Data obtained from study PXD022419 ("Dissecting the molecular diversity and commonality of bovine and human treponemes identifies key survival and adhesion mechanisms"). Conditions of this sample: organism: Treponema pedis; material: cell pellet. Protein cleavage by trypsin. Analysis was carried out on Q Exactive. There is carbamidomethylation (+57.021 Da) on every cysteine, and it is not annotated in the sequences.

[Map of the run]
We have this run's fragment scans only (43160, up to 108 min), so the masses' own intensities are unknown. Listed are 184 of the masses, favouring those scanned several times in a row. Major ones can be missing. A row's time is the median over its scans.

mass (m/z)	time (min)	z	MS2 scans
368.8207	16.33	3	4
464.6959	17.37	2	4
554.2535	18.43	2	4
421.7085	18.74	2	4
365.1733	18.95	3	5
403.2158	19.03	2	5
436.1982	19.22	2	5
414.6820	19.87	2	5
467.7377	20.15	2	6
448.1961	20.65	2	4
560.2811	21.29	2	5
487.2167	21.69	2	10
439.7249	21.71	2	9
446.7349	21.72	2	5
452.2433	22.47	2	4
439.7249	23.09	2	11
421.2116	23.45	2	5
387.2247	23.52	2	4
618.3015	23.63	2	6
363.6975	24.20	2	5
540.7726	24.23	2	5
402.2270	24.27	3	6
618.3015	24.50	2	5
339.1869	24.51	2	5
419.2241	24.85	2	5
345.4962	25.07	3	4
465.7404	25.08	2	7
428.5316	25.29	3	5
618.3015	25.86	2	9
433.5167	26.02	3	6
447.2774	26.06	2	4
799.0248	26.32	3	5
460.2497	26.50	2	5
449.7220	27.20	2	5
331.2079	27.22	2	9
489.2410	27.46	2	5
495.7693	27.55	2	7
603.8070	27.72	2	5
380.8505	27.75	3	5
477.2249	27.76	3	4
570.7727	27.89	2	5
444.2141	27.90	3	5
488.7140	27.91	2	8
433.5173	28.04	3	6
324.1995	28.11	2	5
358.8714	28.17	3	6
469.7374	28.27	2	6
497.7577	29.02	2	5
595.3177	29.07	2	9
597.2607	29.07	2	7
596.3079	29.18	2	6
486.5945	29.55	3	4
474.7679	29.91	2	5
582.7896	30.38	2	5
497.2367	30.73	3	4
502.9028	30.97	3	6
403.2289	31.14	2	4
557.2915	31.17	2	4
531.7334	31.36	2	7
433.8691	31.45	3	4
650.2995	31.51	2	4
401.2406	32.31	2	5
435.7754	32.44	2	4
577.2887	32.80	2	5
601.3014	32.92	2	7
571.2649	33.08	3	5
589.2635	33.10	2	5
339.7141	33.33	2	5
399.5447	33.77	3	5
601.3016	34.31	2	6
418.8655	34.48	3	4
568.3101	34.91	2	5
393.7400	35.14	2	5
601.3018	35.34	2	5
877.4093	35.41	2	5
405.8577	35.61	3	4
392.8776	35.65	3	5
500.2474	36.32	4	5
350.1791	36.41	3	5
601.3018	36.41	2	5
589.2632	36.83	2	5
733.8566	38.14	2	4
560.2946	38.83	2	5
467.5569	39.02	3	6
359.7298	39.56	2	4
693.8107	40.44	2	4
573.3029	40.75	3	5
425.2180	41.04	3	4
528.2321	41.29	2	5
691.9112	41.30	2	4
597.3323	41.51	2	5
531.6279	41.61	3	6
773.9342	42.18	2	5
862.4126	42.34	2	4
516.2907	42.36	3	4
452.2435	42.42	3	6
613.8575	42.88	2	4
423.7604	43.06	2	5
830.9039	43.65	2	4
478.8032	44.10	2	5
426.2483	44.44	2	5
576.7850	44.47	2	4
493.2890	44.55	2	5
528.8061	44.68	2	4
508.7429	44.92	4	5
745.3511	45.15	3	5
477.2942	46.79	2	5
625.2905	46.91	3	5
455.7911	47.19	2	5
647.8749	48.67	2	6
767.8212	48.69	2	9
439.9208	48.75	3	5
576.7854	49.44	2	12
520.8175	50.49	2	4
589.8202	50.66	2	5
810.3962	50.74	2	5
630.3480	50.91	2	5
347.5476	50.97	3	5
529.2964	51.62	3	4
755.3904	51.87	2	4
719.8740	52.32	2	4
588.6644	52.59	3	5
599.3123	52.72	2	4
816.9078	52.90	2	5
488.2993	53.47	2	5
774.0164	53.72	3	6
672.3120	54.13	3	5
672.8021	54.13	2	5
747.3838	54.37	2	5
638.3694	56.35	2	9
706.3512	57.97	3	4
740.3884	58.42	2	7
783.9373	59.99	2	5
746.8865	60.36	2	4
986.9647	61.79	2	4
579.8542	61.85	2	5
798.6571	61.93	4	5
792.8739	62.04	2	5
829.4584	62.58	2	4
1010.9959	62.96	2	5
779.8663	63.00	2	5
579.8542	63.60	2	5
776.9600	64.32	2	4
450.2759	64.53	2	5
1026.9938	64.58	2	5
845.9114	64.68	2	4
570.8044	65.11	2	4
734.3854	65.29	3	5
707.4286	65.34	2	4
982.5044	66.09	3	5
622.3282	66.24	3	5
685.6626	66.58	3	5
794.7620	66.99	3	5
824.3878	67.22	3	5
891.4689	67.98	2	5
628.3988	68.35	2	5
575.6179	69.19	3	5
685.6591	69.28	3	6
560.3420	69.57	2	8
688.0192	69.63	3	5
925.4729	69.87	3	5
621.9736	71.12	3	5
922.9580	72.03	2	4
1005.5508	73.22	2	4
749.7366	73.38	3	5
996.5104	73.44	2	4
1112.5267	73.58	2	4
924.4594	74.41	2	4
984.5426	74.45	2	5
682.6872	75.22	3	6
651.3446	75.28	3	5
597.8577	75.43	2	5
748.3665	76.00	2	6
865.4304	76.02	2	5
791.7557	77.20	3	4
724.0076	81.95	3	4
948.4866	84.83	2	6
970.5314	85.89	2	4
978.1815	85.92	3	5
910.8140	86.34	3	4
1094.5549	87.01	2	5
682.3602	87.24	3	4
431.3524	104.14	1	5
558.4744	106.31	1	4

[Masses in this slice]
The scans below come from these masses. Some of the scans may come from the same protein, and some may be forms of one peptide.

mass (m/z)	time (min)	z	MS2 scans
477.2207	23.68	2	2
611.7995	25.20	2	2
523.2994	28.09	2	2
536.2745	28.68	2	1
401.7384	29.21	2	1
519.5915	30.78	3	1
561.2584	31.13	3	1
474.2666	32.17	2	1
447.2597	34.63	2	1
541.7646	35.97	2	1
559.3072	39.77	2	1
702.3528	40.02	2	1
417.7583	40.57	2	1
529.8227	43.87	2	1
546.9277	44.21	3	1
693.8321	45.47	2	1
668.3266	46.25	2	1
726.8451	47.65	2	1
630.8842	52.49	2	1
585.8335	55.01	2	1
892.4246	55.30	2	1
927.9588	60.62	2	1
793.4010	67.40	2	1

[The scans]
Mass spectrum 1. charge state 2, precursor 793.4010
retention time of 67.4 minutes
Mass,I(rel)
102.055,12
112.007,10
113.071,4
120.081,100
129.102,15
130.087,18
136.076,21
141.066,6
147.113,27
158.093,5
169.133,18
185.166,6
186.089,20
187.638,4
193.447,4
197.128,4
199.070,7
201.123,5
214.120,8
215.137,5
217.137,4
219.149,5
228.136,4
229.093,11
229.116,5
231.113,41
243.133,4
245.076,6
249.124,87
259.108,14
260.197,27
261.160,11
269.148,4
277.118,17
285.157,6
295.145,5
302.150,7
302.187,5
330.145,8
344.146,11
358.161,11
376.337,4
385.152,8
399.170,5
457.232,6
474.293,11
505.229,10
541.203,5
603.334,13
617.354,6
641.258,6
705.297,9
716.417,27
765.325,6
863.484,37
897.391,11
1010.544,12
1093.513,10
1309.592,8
Top candidate: EFANNFFLEDVIK (99%)
Annotation:
- y1 +K, 147.11
- y2 +I, 260.20
- y4 +DV, 474.29
- y5 +E, 603.33
- y6 +L, 716.42
- y7 +F, 863.48
- y8 +F, 1010.54
- b2 +EF, 277.12
- y1-H2O, 129.10
- y1-NH3, 130.09
- b2-H2O, 259.11
- b3-H2O, 330.15
- b6-H2O, 705.30
- a1, 102.06
- a2, 249.12
- int. AN-CO, 158.09
- int. AN, 186.09
- int. LE-CO, 215.14
- int. NN, 229.09
- int. LE, 243.13
- int. ED, 245.08
- int. FL, 261.16
- int. FF, 295.15
- int. EDV, 344.15
- int. LED, 358.16
- int. LEDV, 457.23
- int. FLED, 505.23
- immonium F, 120.08

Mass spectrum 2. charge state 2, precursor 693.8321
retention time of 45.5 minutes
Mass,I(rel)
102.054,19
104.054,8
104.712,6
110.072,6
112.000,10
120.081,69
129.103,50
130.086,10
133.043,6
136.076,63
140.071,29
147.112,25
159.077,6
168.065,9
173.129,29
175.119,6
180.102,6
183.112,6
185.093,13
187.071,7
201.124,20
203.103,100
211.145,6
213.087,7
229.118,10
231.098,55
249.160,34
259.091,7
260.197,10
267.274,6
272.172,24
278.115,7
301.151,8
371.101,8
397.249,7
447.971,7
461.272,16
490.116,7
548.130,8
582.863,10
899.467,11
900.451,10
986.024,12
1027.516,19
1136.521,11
Top candidate: TEEGAGSFFSNIK (99%)
Annotation:
- y1 +K, 147.11
- y2 +I, 260.20
- y4 +SN, 461.27
- y8, 899.47
- y10 +GA, 1027.52
- b2 +TE, 231.10
- y1-H2O, 129.10
- y1-NH3, 130.09
- b2-H2O, 213.09
- a2, 203.10
- int. EG-CO, 159.08
- int. EG, 187.07
- int. EE, 259.09
- immonium E, 102.05
- immonium F, 120.08

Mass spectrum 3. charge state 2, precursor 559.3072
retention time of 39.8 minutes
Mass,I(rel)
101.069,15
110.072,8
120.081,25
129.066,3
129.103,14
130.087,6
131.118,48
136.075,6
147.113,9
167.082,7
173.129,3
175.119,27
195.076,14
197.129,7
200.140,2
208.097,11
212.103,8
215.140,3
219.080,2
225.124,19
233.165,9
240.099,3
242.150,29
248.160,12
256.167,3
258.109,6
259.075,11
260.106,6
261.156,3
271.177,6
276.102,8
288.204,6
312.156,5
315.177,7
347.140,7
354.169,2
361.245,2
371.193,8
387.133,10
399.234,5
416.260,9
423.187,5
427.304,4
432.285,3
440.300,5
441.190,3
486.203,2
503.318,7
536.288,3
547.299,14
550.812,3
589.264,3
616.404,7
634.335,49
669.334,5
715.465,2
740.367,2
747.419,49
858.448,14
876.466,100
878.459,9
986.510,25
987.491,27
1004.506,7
Top candidate: LQELSMQIR (99%)
Annotation:
- y1 +R, 175.12
- y2 +I, 288.20
- y3 +Q, 416.26
- y4 +M, 547.30
- y5 +S, 634.34
- y6 +L, 747.42
- y7 +E, 876.47
- b2 +LQ, 242.15
- b3 +E, 371.19
- y2-NH3, 271.18
- y3-NH3, 399.23
- y7-H2O, 858.45
- y8-H2O, 986.51
- y8-NH3, 987.49
- b2-NH3, 225.12
- b3-NH3, 354.17
- int. SM, 219.08
- int. QE-H2O, 240.10
- int. QE, 258.11
- int. MQ, 260.11
- int. SMQ, 347.14
- immonium Q, 101.07

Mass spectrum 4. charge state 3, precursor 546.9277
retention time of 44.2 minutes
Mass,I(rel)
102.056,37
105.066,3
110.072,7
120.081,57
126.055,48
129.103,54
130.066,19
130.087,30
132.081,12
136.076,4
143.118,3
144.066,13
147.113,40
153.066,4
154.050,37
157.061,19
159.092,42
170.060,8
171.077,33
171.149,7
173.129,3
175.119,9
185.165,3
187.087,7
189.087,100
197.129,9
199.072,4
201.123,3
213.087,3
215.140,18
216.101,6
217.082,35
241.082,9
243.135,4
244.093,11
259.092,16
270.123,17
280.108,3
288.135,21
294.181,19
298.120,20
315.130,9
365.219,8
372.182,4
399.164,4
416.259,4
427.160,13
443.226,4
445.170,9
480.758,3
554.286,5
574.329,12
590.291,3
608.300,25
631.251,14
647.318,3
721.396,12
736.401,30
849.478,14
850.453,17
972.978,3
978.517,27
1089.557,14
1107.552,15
Top candidate: SEEWEEIKNEAFK (99%)
Annotation:
- y1 +K, 147.11
- y2 +F, 294.18
- y3 +A, 365.22
- y5 +NE, 608.30
- y6 +K, 736.40
- y7 +I, 849.48
- y8 +E, 978.52
- y9 +E, 1107.55
- y9++, 554.29
- y10++ +W, 647.32
- b2 +SE, 217.08
- y1-H2O, 129.10
- y1-NH3, 130.09
- y5-H2O, 590.29
- y8-H2O++, 480.76
- y9-H2O, 1089.56
- b2-H2O, 199.07
- a2, 189.09
- int. EI-CO, 215.14
- int. EE-H2O, 241.08
- int. EI, 243.14
- int. NE, 244.09
- int. EE, 259.09
- int. NEA, 315.13
- int. EEW-H2O, 427.16
- int. KNEA, 443.23
- int. EEW, 445.17
- immonium E, 102.06
- immonium F, 120.08
- immonium W, 159.09

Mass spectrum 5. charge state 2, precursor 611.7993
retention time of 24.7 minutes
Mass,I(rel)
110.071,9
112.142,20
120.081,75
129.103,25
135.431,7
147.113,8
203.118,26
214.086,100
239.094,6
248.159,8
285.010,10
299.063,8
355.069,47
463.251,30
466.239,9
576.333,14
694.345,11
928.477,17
Top candidate: FM(+15.99)TGGHITNTK (99%)
Annotation:
- y1 +K, 147.11
- y2 +T, 248.16
- y4 +TN, 463.25
- y5 +I, 576.33
- y9, 928.48
- y1-H2O, 129.10
- int. HITN, 466.24
- immonium H, 110.07
- immonium F, 120.08

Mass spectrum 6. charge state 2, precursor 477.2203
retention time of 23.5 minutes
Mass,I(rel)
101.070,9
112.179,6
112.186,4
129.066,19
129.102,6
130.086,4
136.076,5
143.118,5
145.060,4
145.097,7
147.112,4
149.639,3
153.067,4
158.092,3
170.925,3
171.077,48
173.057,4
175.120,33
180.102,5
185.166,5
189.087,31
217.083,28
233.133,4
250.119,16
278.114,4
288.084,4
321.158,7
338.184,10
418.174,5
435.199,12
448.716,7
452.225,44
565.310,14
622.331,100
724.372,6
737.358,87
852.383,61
Top candidate: TDDGINYR (99%)
Annotation:
- y1 +R, 175.12
- y2 +Y, 338.18
- y3 +N, 452.23
- y4 +I, 565.31
- y5 +G, 622.33
- y6 +D, 737.36
- y7 +D, 852.38
- b2 +TD, 217.08
- y1-NH3, 158.09
- y2-NH3, 321.16
- y3-NH3, 435.20
- a2, 189.09
- int. DG-CO, 145.06
- int. DG, 173.06
- int. NY-CO, 250.12
- int. NY, 278.11
- int. DDG, 288.08
- immonium Y, 136.08

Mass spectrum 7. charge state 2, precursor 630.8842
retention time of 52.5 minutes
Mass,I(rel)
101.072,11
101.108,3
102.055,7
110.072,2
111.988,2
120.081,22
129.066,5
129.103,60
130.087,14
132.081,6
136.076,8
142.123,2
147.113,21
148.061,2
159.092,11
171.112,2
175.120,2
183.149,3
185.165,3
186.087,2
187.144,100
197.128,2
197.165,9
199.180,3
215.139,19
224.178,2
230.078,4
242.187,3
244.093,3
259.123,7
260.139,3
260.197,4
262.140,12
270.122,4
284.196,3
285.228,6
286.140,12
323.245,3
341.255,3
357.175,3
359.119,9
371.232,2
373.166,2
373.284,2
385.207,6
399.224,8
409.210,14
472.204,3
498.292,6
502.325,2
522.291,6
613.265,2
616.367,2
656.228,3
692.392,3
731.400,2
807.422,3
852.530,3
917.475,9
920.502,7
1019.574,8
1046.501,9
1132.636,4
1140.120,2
Top candidate: KLVIDGIIFDK (99%)
Annotation:
- y1 +K, 147.11
- y2 +D, 262.14
- y3 +F, 409.21
- y4 +I, 522.29
- y6 +GI, 692.39
- y7 +D, 807.42
- y8 +I, 920.50
- y9 +V, 1019.57
- b2 +KL, 242.19
- b3 +V, 341.26
- y1-H2O, 129.10
- y1-NH3, 130.09
- b2-H2O, 224.18
- b3-H2O, 323.25
- a1, 101.11
- int. GII, 284.20
- int. IDG, 286.14
- int. VIDG, 385.21
- int. IDGI, 399.22
- immonium F, 120.08

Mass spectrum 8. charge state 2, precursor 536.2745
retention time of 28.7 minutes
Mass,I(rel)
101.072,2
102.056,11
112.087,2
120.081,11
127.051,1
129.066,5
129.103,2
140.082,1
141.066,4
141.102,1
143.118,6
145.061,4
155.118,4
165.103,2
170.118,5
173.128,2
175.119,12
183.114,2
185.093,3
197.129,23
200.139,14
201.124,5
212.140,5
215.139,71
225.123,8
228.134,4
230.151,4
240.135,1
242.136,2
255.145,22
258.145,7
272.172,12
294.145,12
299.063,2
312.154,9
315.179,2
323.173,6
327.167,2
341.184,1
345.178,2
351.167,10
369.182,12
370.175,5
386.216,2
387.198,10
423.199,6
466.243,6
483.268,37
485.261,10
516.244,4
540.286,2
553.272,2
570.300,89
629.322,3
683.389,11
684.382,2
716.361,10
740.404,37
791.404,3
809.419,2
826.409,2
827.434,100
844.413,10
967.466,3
Top candidate: NLQSIEPDR (85%)
Annotation:
- y1 +R, 175.12
- y3 +PD, 387.20
- y4 +E, 516.24
- y5 +I, 629.32
- y6 +S, 716.36
- y7 +Q, 844.41
- b2 +NL, 228.13
- y3-H2O, 369.18
- y3-NH3, 370.18
- y7-H2O, 826.41
- a2, 200.14
- immonium Q, 101.07
- immonium E, 102.06
- immonium R-NH3, 112.09
Further peaks fit a co-eluting peptide: ELSGISPNPR/2 at m/z 535.29, with y2 272.17, y3 386.22, y4 483.27, y5 570.30, y7 740.40, y8 827.43

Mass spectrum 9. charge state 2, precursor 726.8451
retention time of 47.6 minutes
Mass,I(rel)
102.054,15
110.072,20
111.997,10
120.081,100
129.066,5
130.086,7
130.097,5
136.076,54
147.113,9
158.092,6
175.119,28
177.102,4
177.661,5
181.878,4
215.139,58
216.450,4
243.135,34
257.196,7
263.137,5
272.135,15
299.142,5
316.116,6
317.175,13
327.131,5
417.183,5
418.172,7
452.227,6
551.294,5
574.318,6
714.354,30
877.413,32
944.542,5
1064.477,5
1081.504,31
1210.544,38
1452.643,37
Top candidate: IEEGFYYVYNR (99%)
Annotation:
- y1 +R, 175.12
- y3 +YN, 452.23
- y4 +V, 551.29
- y5 +Y, 714.35
- y6 +Y, 877.41
- y8 +GF, 1081.50
- y9 +E, 1210.54
- b2 +IE, 243.14
- y1-NH3, 158.09
- y2-NH3, 272.14
- y8-NH3, 1064.48
- a2, 215.14
- int. YV, 263.14
- int. EEG, 316.12
- int. YY, 327.13
- immonium E, 102.05
- immonium F, 120.08
- immonium Y, 136.08

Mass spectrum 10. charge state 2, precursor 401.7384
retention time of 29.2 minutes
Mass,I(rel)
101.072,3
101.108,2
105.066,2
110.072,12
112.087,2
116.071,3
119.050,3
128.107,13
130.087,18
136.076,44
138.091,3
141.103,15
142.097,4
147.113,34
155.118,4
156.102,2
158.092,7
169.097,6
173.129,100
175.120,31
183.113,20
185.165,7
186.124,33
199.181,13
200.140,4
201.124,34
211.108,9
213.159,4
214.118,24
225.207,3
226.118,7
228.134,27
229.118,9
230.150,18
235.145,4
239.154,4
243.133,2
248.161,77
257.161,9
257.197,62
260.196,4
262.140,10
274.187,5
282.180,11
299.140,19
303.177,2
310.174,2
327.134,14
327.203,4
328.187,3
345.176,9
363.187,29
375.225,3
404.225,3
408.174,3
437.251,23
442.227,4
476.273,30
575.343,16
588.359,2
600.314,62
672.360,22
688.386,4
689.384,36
Top candidate: INVLDTK (95%)
Annotation:
- y1 +K, 147.11
- y2 +T, 248.16
- y3 +D, 363.19
- y4 +L, 476.27
- y5 +V, 575.34
- y6 +N, 689.38
- b2 +IN, 228.13
- b3 +V, 327.20
- y1-NH3, 130.09
- y2-H2O, 230.15
- y3-H2O, 345.18
- y6-NH3, 672.36
- b2-NH3, 211.11
- b3-NH3, 310.17
- a2, 200.14
- int. VLD, 328.19
- int. NVLD, 442.23
- immonium K, 101.11

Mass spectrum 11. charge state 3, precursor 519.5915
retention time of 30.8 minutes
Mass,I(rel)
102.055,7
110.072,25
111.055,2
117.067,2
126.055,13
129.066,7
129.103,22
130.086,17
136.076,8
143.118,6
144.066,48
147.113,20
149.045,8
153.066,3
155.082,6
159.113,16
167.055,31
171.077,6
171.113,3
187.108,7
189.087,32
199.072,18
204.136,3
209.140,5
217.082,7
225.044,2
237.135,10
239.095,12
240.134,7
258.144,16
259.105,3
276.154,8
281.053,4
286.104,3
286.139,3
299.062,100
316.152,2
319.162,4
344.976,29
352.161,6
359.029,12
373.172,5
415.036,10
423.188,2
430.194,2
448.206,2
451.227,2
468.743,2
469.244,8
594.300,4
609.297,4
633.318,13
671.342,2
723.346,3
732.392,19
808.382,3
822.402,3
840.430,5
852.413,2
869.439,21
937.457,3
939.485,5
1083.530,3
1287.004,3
Top candidate: DTSGIDVHVSGNVEK (99%)
Annotation:
- y1 +K, 147.11
- y2 +E, 276.15
- y6, 633.32
- y7 +V, 732.39
- y8 +H, 869.44
- y10 +DV, 1083.53
- b2 +DT, 217.08
- y1-H2O, 129.10
- y1-NH3, 130.09
- y2-H2O, 258.14
- y8-NH3, 852.41
- b2-H2O, 199.07
- b3-H2O, 286.10
- a2, 189.09
- int. SGN, 259.11
- int. GID, 286.14
- int. DVH, 352.16
- int. SGID, 373.17
- int. DVHV, 451.23
- immonium E, 102.06
- immonium H, 110.07

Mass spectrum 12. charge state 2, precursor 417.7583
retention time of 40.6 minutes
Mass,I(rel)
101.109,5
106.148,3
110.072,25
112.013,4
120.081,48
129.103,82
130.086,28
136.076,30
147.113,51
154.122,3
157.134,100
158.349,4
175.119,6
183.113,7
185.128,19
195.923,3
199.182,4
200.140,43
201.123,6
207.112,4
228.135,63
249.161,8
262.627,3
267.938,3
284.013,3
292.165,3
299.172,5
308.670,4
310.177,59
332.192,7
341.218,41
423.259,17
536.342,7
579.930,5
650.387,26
Top candidate: ALNLLYK (99%)
Annotation:
- y1 +K, 147.11
- y2 +Y, 310.18
- y3 +L, 423.26
- y4 +L, 536.34
- y5 +N, 650.39
- b2 +AL, 185.13
- b3 +N, 299.17
- y1-H2O, 129.10
- y1-NH3, 130.09
- y2-H2O, 292.17
- a2, 157.13
- int. LN-CO, 200.14
- int. LN, 228.14
- int. LNL, 341.22
- immonium K, 101.11
- immonium Y, 136.08

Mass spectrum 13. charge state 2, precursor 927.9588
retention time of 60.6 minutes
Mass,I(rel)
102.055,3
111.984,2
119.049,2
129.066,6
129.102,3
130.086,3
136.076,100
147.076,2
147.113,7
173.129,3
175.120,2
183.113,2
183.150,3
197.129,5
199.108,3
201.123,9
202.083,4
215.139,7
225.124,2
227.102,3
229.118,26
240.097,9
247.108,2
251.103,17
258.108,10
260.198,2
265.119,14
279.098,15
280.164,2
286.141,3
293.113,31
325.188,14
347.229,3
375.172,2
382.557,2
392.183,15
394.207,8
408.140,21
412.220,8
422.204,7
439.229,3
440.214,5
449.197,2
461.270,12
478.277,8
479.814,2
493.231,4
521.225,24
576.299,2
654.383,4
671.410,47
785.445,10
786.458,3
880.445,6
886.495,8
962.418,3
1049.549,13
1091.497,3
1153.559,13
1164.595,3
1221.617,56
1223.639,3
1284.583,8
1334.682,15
Top candidate: IDYEIGDYTNPLNSIK (99%)
Annotation:
- y1 +K, 147.11
- y2 +I, 260.20
- y3 +S, 347.23
- y4 +N, 461.27
- y6 +PL, 671.41
- y7 +N, 785.45
- y8 +T, 886.50
- y9 +Y, 1049.55
- y10 +D, 1164.60
- y11 +G, 1221.62
- y12 +I, 1334.68
- b2 +ID, 229.12
- b3 +Y, 392.18
- b4 +E, 521.23
- y1-H2O, 129.10
- y1-NH3, 130.09
- y6-NH3, 654.38
- a2, 201.12
- a4, 493.23
- int. NS, 202.08
- int. YT-H2O, 247.11
- int. DY-CO, 251.10
- int. YT, 265.12
- int. DY, 279.10
- int. IGD, 286.14
- int. YE, 293.11
- int. NPL, 325.19
- int. DYE, 408.14
- int. PLNS, 412.22
- int. NPLN, 439.23
- immonium E, 102.06
- immonium Y, 136.08

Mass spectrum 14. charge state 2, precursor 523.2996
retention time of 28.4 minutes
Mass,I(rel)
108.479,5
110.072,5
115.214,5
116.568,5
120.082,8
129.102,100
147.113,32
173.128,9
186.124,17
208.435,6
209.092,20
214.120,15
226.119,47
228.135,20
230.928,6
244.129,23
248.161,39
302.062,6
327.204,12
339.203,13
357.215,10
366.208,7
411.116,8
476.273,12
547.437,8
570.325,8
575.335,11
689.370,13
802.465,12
Against scan 10, this peptide measures about 243.12 Da heavier. Recurring here: scan 10's y1, y2, y4 and y5. Moved by the same mass: scan 10's b3 to 570.33 (b5 here).
Top candidate: DKINVLDTK (99%)
Annotation:
- y1 +K, 147.11
- y2 +T, 248.16
- y4 +LD, 476.27
- y5 +V, 575.34
- y7 +IN, 802.47
- b2 +DK, 244.13
- b3 +I, 357.22
- b5 +NV, 570.33
- y1-H2O, 129.10
- b2-H2O, 226.12
- b3-H2O, 339.20
- int. NV-CO, 186.12
- int. NV, 214.12
- int. IN, 228.14
- int. INV, 327.20

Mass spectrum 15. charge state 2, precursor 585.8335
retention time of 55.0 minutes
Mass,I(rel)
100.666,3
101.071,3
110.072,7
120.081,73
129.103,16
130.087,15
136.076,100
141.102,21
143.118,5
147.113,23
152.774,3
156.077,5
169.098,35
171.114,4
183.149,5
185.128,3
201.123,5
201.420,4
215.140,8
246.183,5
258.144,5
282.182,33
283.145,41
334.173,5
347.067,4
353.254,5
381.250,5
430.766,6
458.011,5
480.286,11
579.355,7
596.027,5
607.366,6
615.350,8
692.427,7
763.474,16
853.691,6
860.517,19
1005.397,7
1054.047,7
Top candidate: YFPALVYAVK (99%)
Annotation:
- y1 +K, 147.11
- y2 +V, 246.18
- y4 +YA, 480.29
- y5 +V, 579.36
- y6 +L, 692.43
- y7 +A, 763.47
- y8 +P, 860.52
- y8++, 430.77
- y1-H2O, 129.10
- y1-NH3, 130.09
- a2, 283.15
- int. PA-CO, 141.10
- int. AV-CO, 143.12
- int. PA, 169.10
- int. AV, 171.11
- int. AL, 185.13
- int. PAL, 282.18
- int. PALV, 381.25
- int. PALVYA, 615.35
- immonium F, 120.08
- immonium Y, 136.08

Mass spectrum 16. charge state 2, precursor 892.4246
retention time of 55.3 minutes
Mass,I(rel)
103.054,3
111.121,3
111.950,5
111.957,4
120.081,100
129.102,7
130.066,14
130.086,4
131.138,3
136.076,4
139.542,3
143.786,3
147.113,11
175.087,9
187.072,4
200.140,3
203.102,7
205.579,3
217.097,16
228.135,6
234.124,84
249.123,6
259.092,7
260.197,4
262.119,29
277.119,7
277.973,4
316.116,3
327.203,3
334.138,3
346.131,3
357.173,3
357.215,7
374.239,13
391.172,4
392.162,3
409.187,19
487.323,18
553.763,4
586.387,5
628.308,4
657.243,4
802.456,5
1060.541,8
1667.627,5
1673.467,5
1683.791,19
Top candidate: NFFEGEEETDVINIK (99%)
Annotation:
- y1 +K, 147.11
- y2 +I, 260.20
- y3 +N, 374.24
- y4 +I, 487.32
- y5 +V, 586.39
- y7 +TD, 802.46
- y9 +EE, 1060.54
- b2 +NF, 262.12
- b3 +F, 409.19
- y1-H2O, 129.10
- y1-NH3, 130.09
- y3-NH3, 357.22
- b3-H2O, 391.17
- b3-NH3, 392.16
- a2, 234.12
- int. EG, 187.07
- int. IN-CO, 200.14
- int. IN, 228.14
- int. FE-CO, 249.12
- int. EE, 259.09
- int. FE, 277.12
- int. EGE, 316.12
- int. VIN, 327.20
- int. FEG, 334.14
- immonium F, 120.08

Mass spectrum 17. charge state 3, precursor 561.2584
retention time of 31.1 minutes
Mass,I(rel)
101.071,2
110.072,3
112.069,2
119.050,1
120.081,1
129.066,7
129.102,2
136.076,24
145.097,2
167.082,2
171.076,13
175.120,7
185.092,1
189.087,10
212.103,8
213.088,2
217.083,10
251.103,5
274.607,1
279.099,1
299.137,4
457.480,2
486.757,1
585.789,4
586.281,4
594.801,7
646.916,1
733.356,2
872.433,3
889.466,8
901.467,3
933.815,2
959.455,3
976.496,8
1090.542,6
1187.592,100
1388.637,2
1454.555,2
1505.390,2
Top candidate: TDYDPNSPANEFRR (90%)
Annotation:
- y1 +R, 175.12
- y7, 889.47
- y8 +S, 976.50
- y9 +N, 1090.54
- y10 +P, 1187.59
- b2 +TD, 217.08
- y7-NH3, 872.43
- y10-NH3++, 585.79
- a2, 189.09
- int. SP-H2O, 167.08
- int. SP, 185.09
- int. PN, 212.10
- int. DP, 213.09
- int. DY-CO, 251.10
- int. DY, 279.10
- int. PNS, 299.14
- immonium F, 120.08
- immonium Y, 136.08

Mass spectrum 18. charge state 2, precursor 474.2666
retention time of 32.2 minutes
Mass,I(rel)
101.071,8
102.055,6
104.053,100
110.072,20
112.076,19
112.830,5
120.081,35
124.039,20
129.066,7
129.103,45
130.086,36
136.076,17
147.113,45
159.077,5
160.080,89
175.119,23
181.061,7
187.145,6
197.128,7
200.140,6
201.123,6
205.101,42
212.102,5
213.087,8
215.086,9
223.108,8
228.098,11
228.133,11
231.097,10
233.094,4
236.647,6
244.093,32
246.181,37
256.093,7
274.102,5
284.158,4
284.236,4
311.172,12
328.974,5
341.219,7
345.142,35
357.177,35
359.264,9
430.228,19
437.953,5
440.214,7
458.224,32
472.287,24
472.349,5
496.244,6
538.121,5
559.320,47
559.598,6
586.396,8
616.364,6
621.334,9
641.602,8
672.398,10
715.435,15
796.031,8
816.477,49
Top candidate: MTENLIVK (99%)
Annotation:
- y1 +K, 147.11
- y2 +V, 246.18
- y3 +I, 359.26
- y4 +L, 472.35
- y5 +N, 586.40
- y6 +E, 715.44
- y7 +T, 816.48
- b2 +MT, 233.09
- y1-H2O, 129.10
- y1-NH3, 130.09
- b2-H2O, 215.09
- a2, 205.10
- int. NLI, 341.22
- int. TEN, 345.14
- int. ENL, 357.18
- int. TENL, 458.22
- immonium E, 102.06
- immonium M, 104.05

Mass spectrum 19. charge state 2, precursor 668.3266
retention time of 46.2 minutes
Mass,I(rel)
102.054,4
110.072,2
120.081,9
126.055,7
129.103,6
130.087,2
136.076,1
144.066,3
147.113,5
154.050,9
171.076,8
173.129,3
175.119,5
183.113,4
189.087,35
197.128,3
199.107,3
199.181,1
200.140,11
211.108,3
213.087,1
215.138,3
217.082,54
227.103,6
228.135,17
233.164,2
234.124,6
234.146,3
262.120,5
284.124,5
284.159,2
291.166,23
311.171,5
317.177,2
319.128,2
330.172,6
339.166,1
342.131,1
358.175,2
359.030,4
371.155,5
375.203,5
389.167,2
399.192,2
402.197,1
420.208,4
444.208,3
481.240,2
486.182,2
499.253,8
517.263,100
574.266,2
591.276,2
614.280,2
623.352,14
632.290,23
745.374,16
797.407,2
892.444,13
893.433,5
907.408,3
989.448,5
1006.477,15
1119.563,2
Top candidate: SELNFIDPEGSK (99%)
Annotation:
- y1 +K, 147.11
- y2 +S, 234.15
- y3 +G, 291.17
- y4 +E, 420.21
- y5 +P, 517.26
- y6 +D, 632.29
- y7 +I, 745.37
- y8 +F, 892.44
- y9 +N, 1006.48
- y10 +L, 1119.56
- b2 +SE, 217.08
- b3 +L, 330.17
- b4 +N, 444.21
- b5 +F, 591.28
- y1-H2O, 129.10
- y1-NH3, 130.09
- y4-H2O, 402.20
- y5-H2O, 499.25
- y6-H2O, 614.28
- y9-NH3, 989.45
- a2, 189.09
- int. PE-CO, 199.11
- int. LN-CO, 200.14
- int. DP, 213.09
- int. PE, 227.10
- int. LN, 228.14
- int. NF-CO, 234.12
- int. NF, 262.12
- int. PEG, 284.12
- int. DPE, 342.13
- int. PEGS, 371.16
- int. LNF, 375.20
- immonium E, 102.05
- immonium F, 120.08

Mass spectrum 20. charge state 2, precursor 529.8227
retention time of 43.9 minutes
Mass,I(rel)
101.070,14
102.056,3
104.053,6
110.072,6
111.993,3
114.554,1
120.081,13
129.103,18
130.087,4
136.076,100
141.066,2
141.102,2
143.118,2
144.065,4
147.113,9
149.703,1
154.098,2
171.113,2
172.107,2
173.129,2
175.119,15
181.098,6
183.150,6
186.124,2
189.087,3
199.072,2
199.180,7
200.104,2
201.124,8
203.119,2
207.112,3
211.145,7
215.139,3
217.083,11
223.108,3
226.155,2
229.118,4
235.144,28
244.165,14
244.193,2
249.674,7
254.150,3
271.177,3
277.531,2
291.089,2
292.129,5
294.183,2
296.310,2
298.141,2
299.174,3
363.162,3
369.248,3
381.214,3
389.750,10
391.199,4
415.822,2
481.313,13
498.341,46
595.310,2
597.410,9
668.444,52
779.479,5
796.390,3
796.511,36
Top candidate: VYQAVPLLR (99%)
Annotation:
- y1 +R, 175.12
- y4 +PLL, 498.34
- y4++, 249.67
- y5 +V, 597.41
- y6 +A, 668.44
- y7 +Q, 796.51
- b3 +VYQ, 391.20
- y2-NH3, 271.18
- y4-NH3, 481.31
- y7-NH3, 779.48
- a2, 235.14
- int. AV-CO, 143.12
- int. AV, 171.11
- int. QA-CO, 172.11
- int. PL-CO, 183.15
- int. QA, 200.10
- int. PL, 211.15
- int. YQ, 292.13
- int. QAV, 299.17
- immonium Q, 101.07
- immonium Y, 136.08

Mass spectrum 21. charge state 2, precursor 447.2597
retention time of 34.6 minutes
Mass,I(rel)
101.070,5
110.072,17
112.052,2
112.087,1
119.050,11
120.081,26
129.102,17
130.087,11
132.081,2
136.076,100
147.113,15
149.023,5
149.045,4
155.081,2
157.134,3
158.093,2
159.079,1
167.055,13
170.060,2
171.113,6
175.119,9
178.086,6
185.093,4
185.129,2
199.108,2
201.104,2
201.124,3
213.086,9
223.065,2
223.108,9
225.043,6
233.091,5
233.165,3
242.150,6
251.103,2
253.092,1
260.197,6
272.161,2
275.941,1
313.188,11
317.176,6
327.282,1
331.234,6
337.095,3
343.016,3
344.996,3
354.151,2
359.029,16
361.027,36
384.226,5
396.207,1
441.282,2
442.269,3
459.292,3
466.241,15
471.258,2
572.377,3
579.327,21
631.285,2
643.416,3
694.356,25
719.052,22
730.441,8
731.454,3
Top candidate: YSALQALK (99%)
Annotation:
- y1 +K, 147.11
- y2 +L, 260.20
- y3 +A, 331.23
- y4 +Q, 459.29
- y5 +L, 572.38
- y6 +A, 643.42
- y7 +S, 730.44
- b2 +YS, 251.10
- y1-H2O, 129.10
- y1-NH3, 130.09
- y4-H2O, 441.28
- y4-NH3, 442.27
- b2-H2O, 233.09
- a2, 223.11
- int. SAL, 272.16
- int. ALQ, 313.19
- int. ALQA, 384.23
- immonium Q, 101.07
- immonium Y, 136.08

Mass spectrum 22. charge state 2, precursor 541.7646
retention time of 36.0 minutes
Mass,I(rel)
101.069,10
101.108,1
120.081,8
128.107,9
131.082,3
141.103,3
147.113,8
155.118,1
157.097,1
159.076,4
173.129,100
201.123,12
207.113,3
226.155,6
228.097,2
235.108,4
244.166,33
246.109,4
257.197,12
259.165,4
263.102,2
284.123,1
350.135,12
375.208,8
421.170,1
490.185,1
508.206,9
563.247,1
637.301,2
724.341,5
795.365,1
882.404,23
Top candidate: TVSASFDMPK (99%)
Annotation:
- y1 +K, 147.11
- y2 +P, 244.17
- y3 +M, 375.21
- y5 +FD, 637.30
- y6 +S, 724.34
- y7 +A, 795.37
- y8 +S, 882.40
- b2 +TV, 201.12
- y2-H2O, 226.16
- a2, 173.13
- int. SA-CO, 131.08
- int. SA, 159.08
- int. SF-CO, 207.11
- int. SAS-H2O, 228.10
- int. SF, 235.11
- int. SAS, 246.11
- int. FD, 263.10
- int. SFD, 350.14
- int. ASFD, 421.17
- immonium K, 101.11
- immonium F, 120.08

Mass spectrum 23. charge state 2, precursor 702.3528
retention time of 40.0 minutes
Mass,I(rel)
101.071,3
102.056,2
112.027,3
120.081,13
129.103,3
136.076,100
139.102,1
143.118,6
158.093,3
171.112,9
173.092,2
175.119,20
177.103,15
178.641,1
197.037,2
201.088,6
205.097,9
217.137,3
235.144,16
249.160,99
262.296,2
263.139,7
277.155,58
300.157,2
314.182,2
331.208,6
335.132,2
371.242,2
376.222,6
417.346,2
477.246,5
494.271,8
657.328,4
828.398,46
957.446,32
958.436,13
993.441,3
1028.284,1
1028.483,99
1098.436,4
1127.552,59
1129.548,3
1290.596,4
Top candidate: LYVAEGNYYGVR (50%) or IYVAEGNYYGVR (50%)
Mass alone cannot separate the I and L versions.
Annotation, assuming the first:
- y1 +R, 175.12
- y3 +GV, 331.21
- y4 +Y, 494.27
- y5 +Y, 657.33
- y7 +GN, 828.40
- y8 +E, 957.45
- y9 +A, 1028.48
- y10 +V, 1127.55
- y11 +Y, 1290.60
- b2 +LY, 277.16
- b3 +V, 376.22
- y1-NH3, 158.09
- y3-NH3, 314.18
- y4-NH3, 477.25
- a2, 249.16
- int. VA-CO, 143.12
- int. VA, 171.11
- int. AE-CO, 173.09
- int. AE, 201.09
- int. YV-CO, 235.14
- int. YV, 263.14
- int. VAE, 300.16
- int. GNY, 335.13
- immonium E, 102.06
- immonium Y, 136.08

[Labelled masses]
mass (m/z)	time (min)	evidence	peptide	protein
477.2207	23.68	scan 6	TDDGINYR	Uncharacterized protein (S6A840)
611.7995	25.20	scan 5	FM(+15.99)TGGHITNTK	Uncharacterized protein (S6A840)
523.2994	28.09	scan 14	DKINVLDTK	Uncharacterized protein (S6A840)
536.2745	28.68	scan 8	NLQSIEPDR	Uncharacterized protein (S6A840)
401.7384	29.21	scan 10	INVLDTK	Uncharacterized protein (S6A840)
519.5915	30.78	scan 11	DTSGIDVHVSGNVEK	Uncharacterized protein (S6A840)
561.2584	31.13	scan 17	TDYDPNSPANEFRR	DUF1565 domain-containing protein (A0AA87NR68)
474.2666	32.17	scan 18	MTENLIVK	Uncharacterized protein (S6A840)
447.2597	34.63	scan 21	YSALQALK	MFS transporter (S6A323)
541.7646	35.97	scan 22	TVSASFDMPK	Uncharacterized protein (S6A840)
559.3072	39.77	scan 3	LQELSMQIR	Uncharacterized protein (S6A840)
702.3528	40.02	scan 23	LYVAEGNYYGVR (I or L uncertain)	DUF1565 domain-containing protein (A0AA87NR68)
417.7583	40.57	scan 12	ALNLLYK	MFS transporter (S6A323)
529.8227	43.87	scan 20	VYQAVPLLR	MFS transporter (S6A323)
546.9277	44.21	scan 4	SEEWEEIKNEAFK	Uncharacterized protein (S6A840)
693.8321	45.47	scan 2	TEEGAGSFFSNIK	MFS transporter (S6A323)
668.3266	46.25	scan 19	SELNFIDPEGSK	Uncharacterized protein (S6A840)
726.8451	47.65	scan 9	IEEGFYYVYNR	MFS transporter (S6A323)
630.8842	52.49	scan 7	KLVIDGIIFDK	DUF1565 domain-containing protein (A0AA87NR68)
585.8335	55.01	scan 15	YFPALVYAVK	Uncharacterized protein (S6A840)
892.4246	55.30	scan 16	NFFEGEEETDVINIK	Uncharacterized protein (S6A840)
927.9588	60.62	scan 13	IDYEIGDYTNPLNSIK	Uncharacterized protein (S6A840)
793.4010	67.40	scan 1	EFANNFFLEDVIK	Uncharacterized protein (S6A840)

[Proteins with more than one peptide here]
- Scans 1, 3, 4, 5, 6, 8, 10, 11, 13, 14, 15, 16, 18, 19 and 22: 15 peptides of Uncharacterized protein (TPE_0668, S6A840, Treponema pedis). These scans cover residues 28-40, 102-116, 168-176, 214-223, 263-270, 291-318, 324-334, 385-407, 436-467 and 469-477 of its 480 residues.
- Scans 2, 9, 12, 20 and 21: 5 peptides of MFS transporter (TPE_0670, S6A323, Treponema pedis). These scans cover residues 238-250, 470-476, 518-525, 562-570 and 659-669 of its 770 residues.
- Scans 7, 17 and 23: 3 peptides of DUF1565 domain-containing protein (HMPREF9195_00873, A0AA87NR68, Treponema medium). These scans cover residues 58-69, 129-139 and 380-393 of its 435 residues.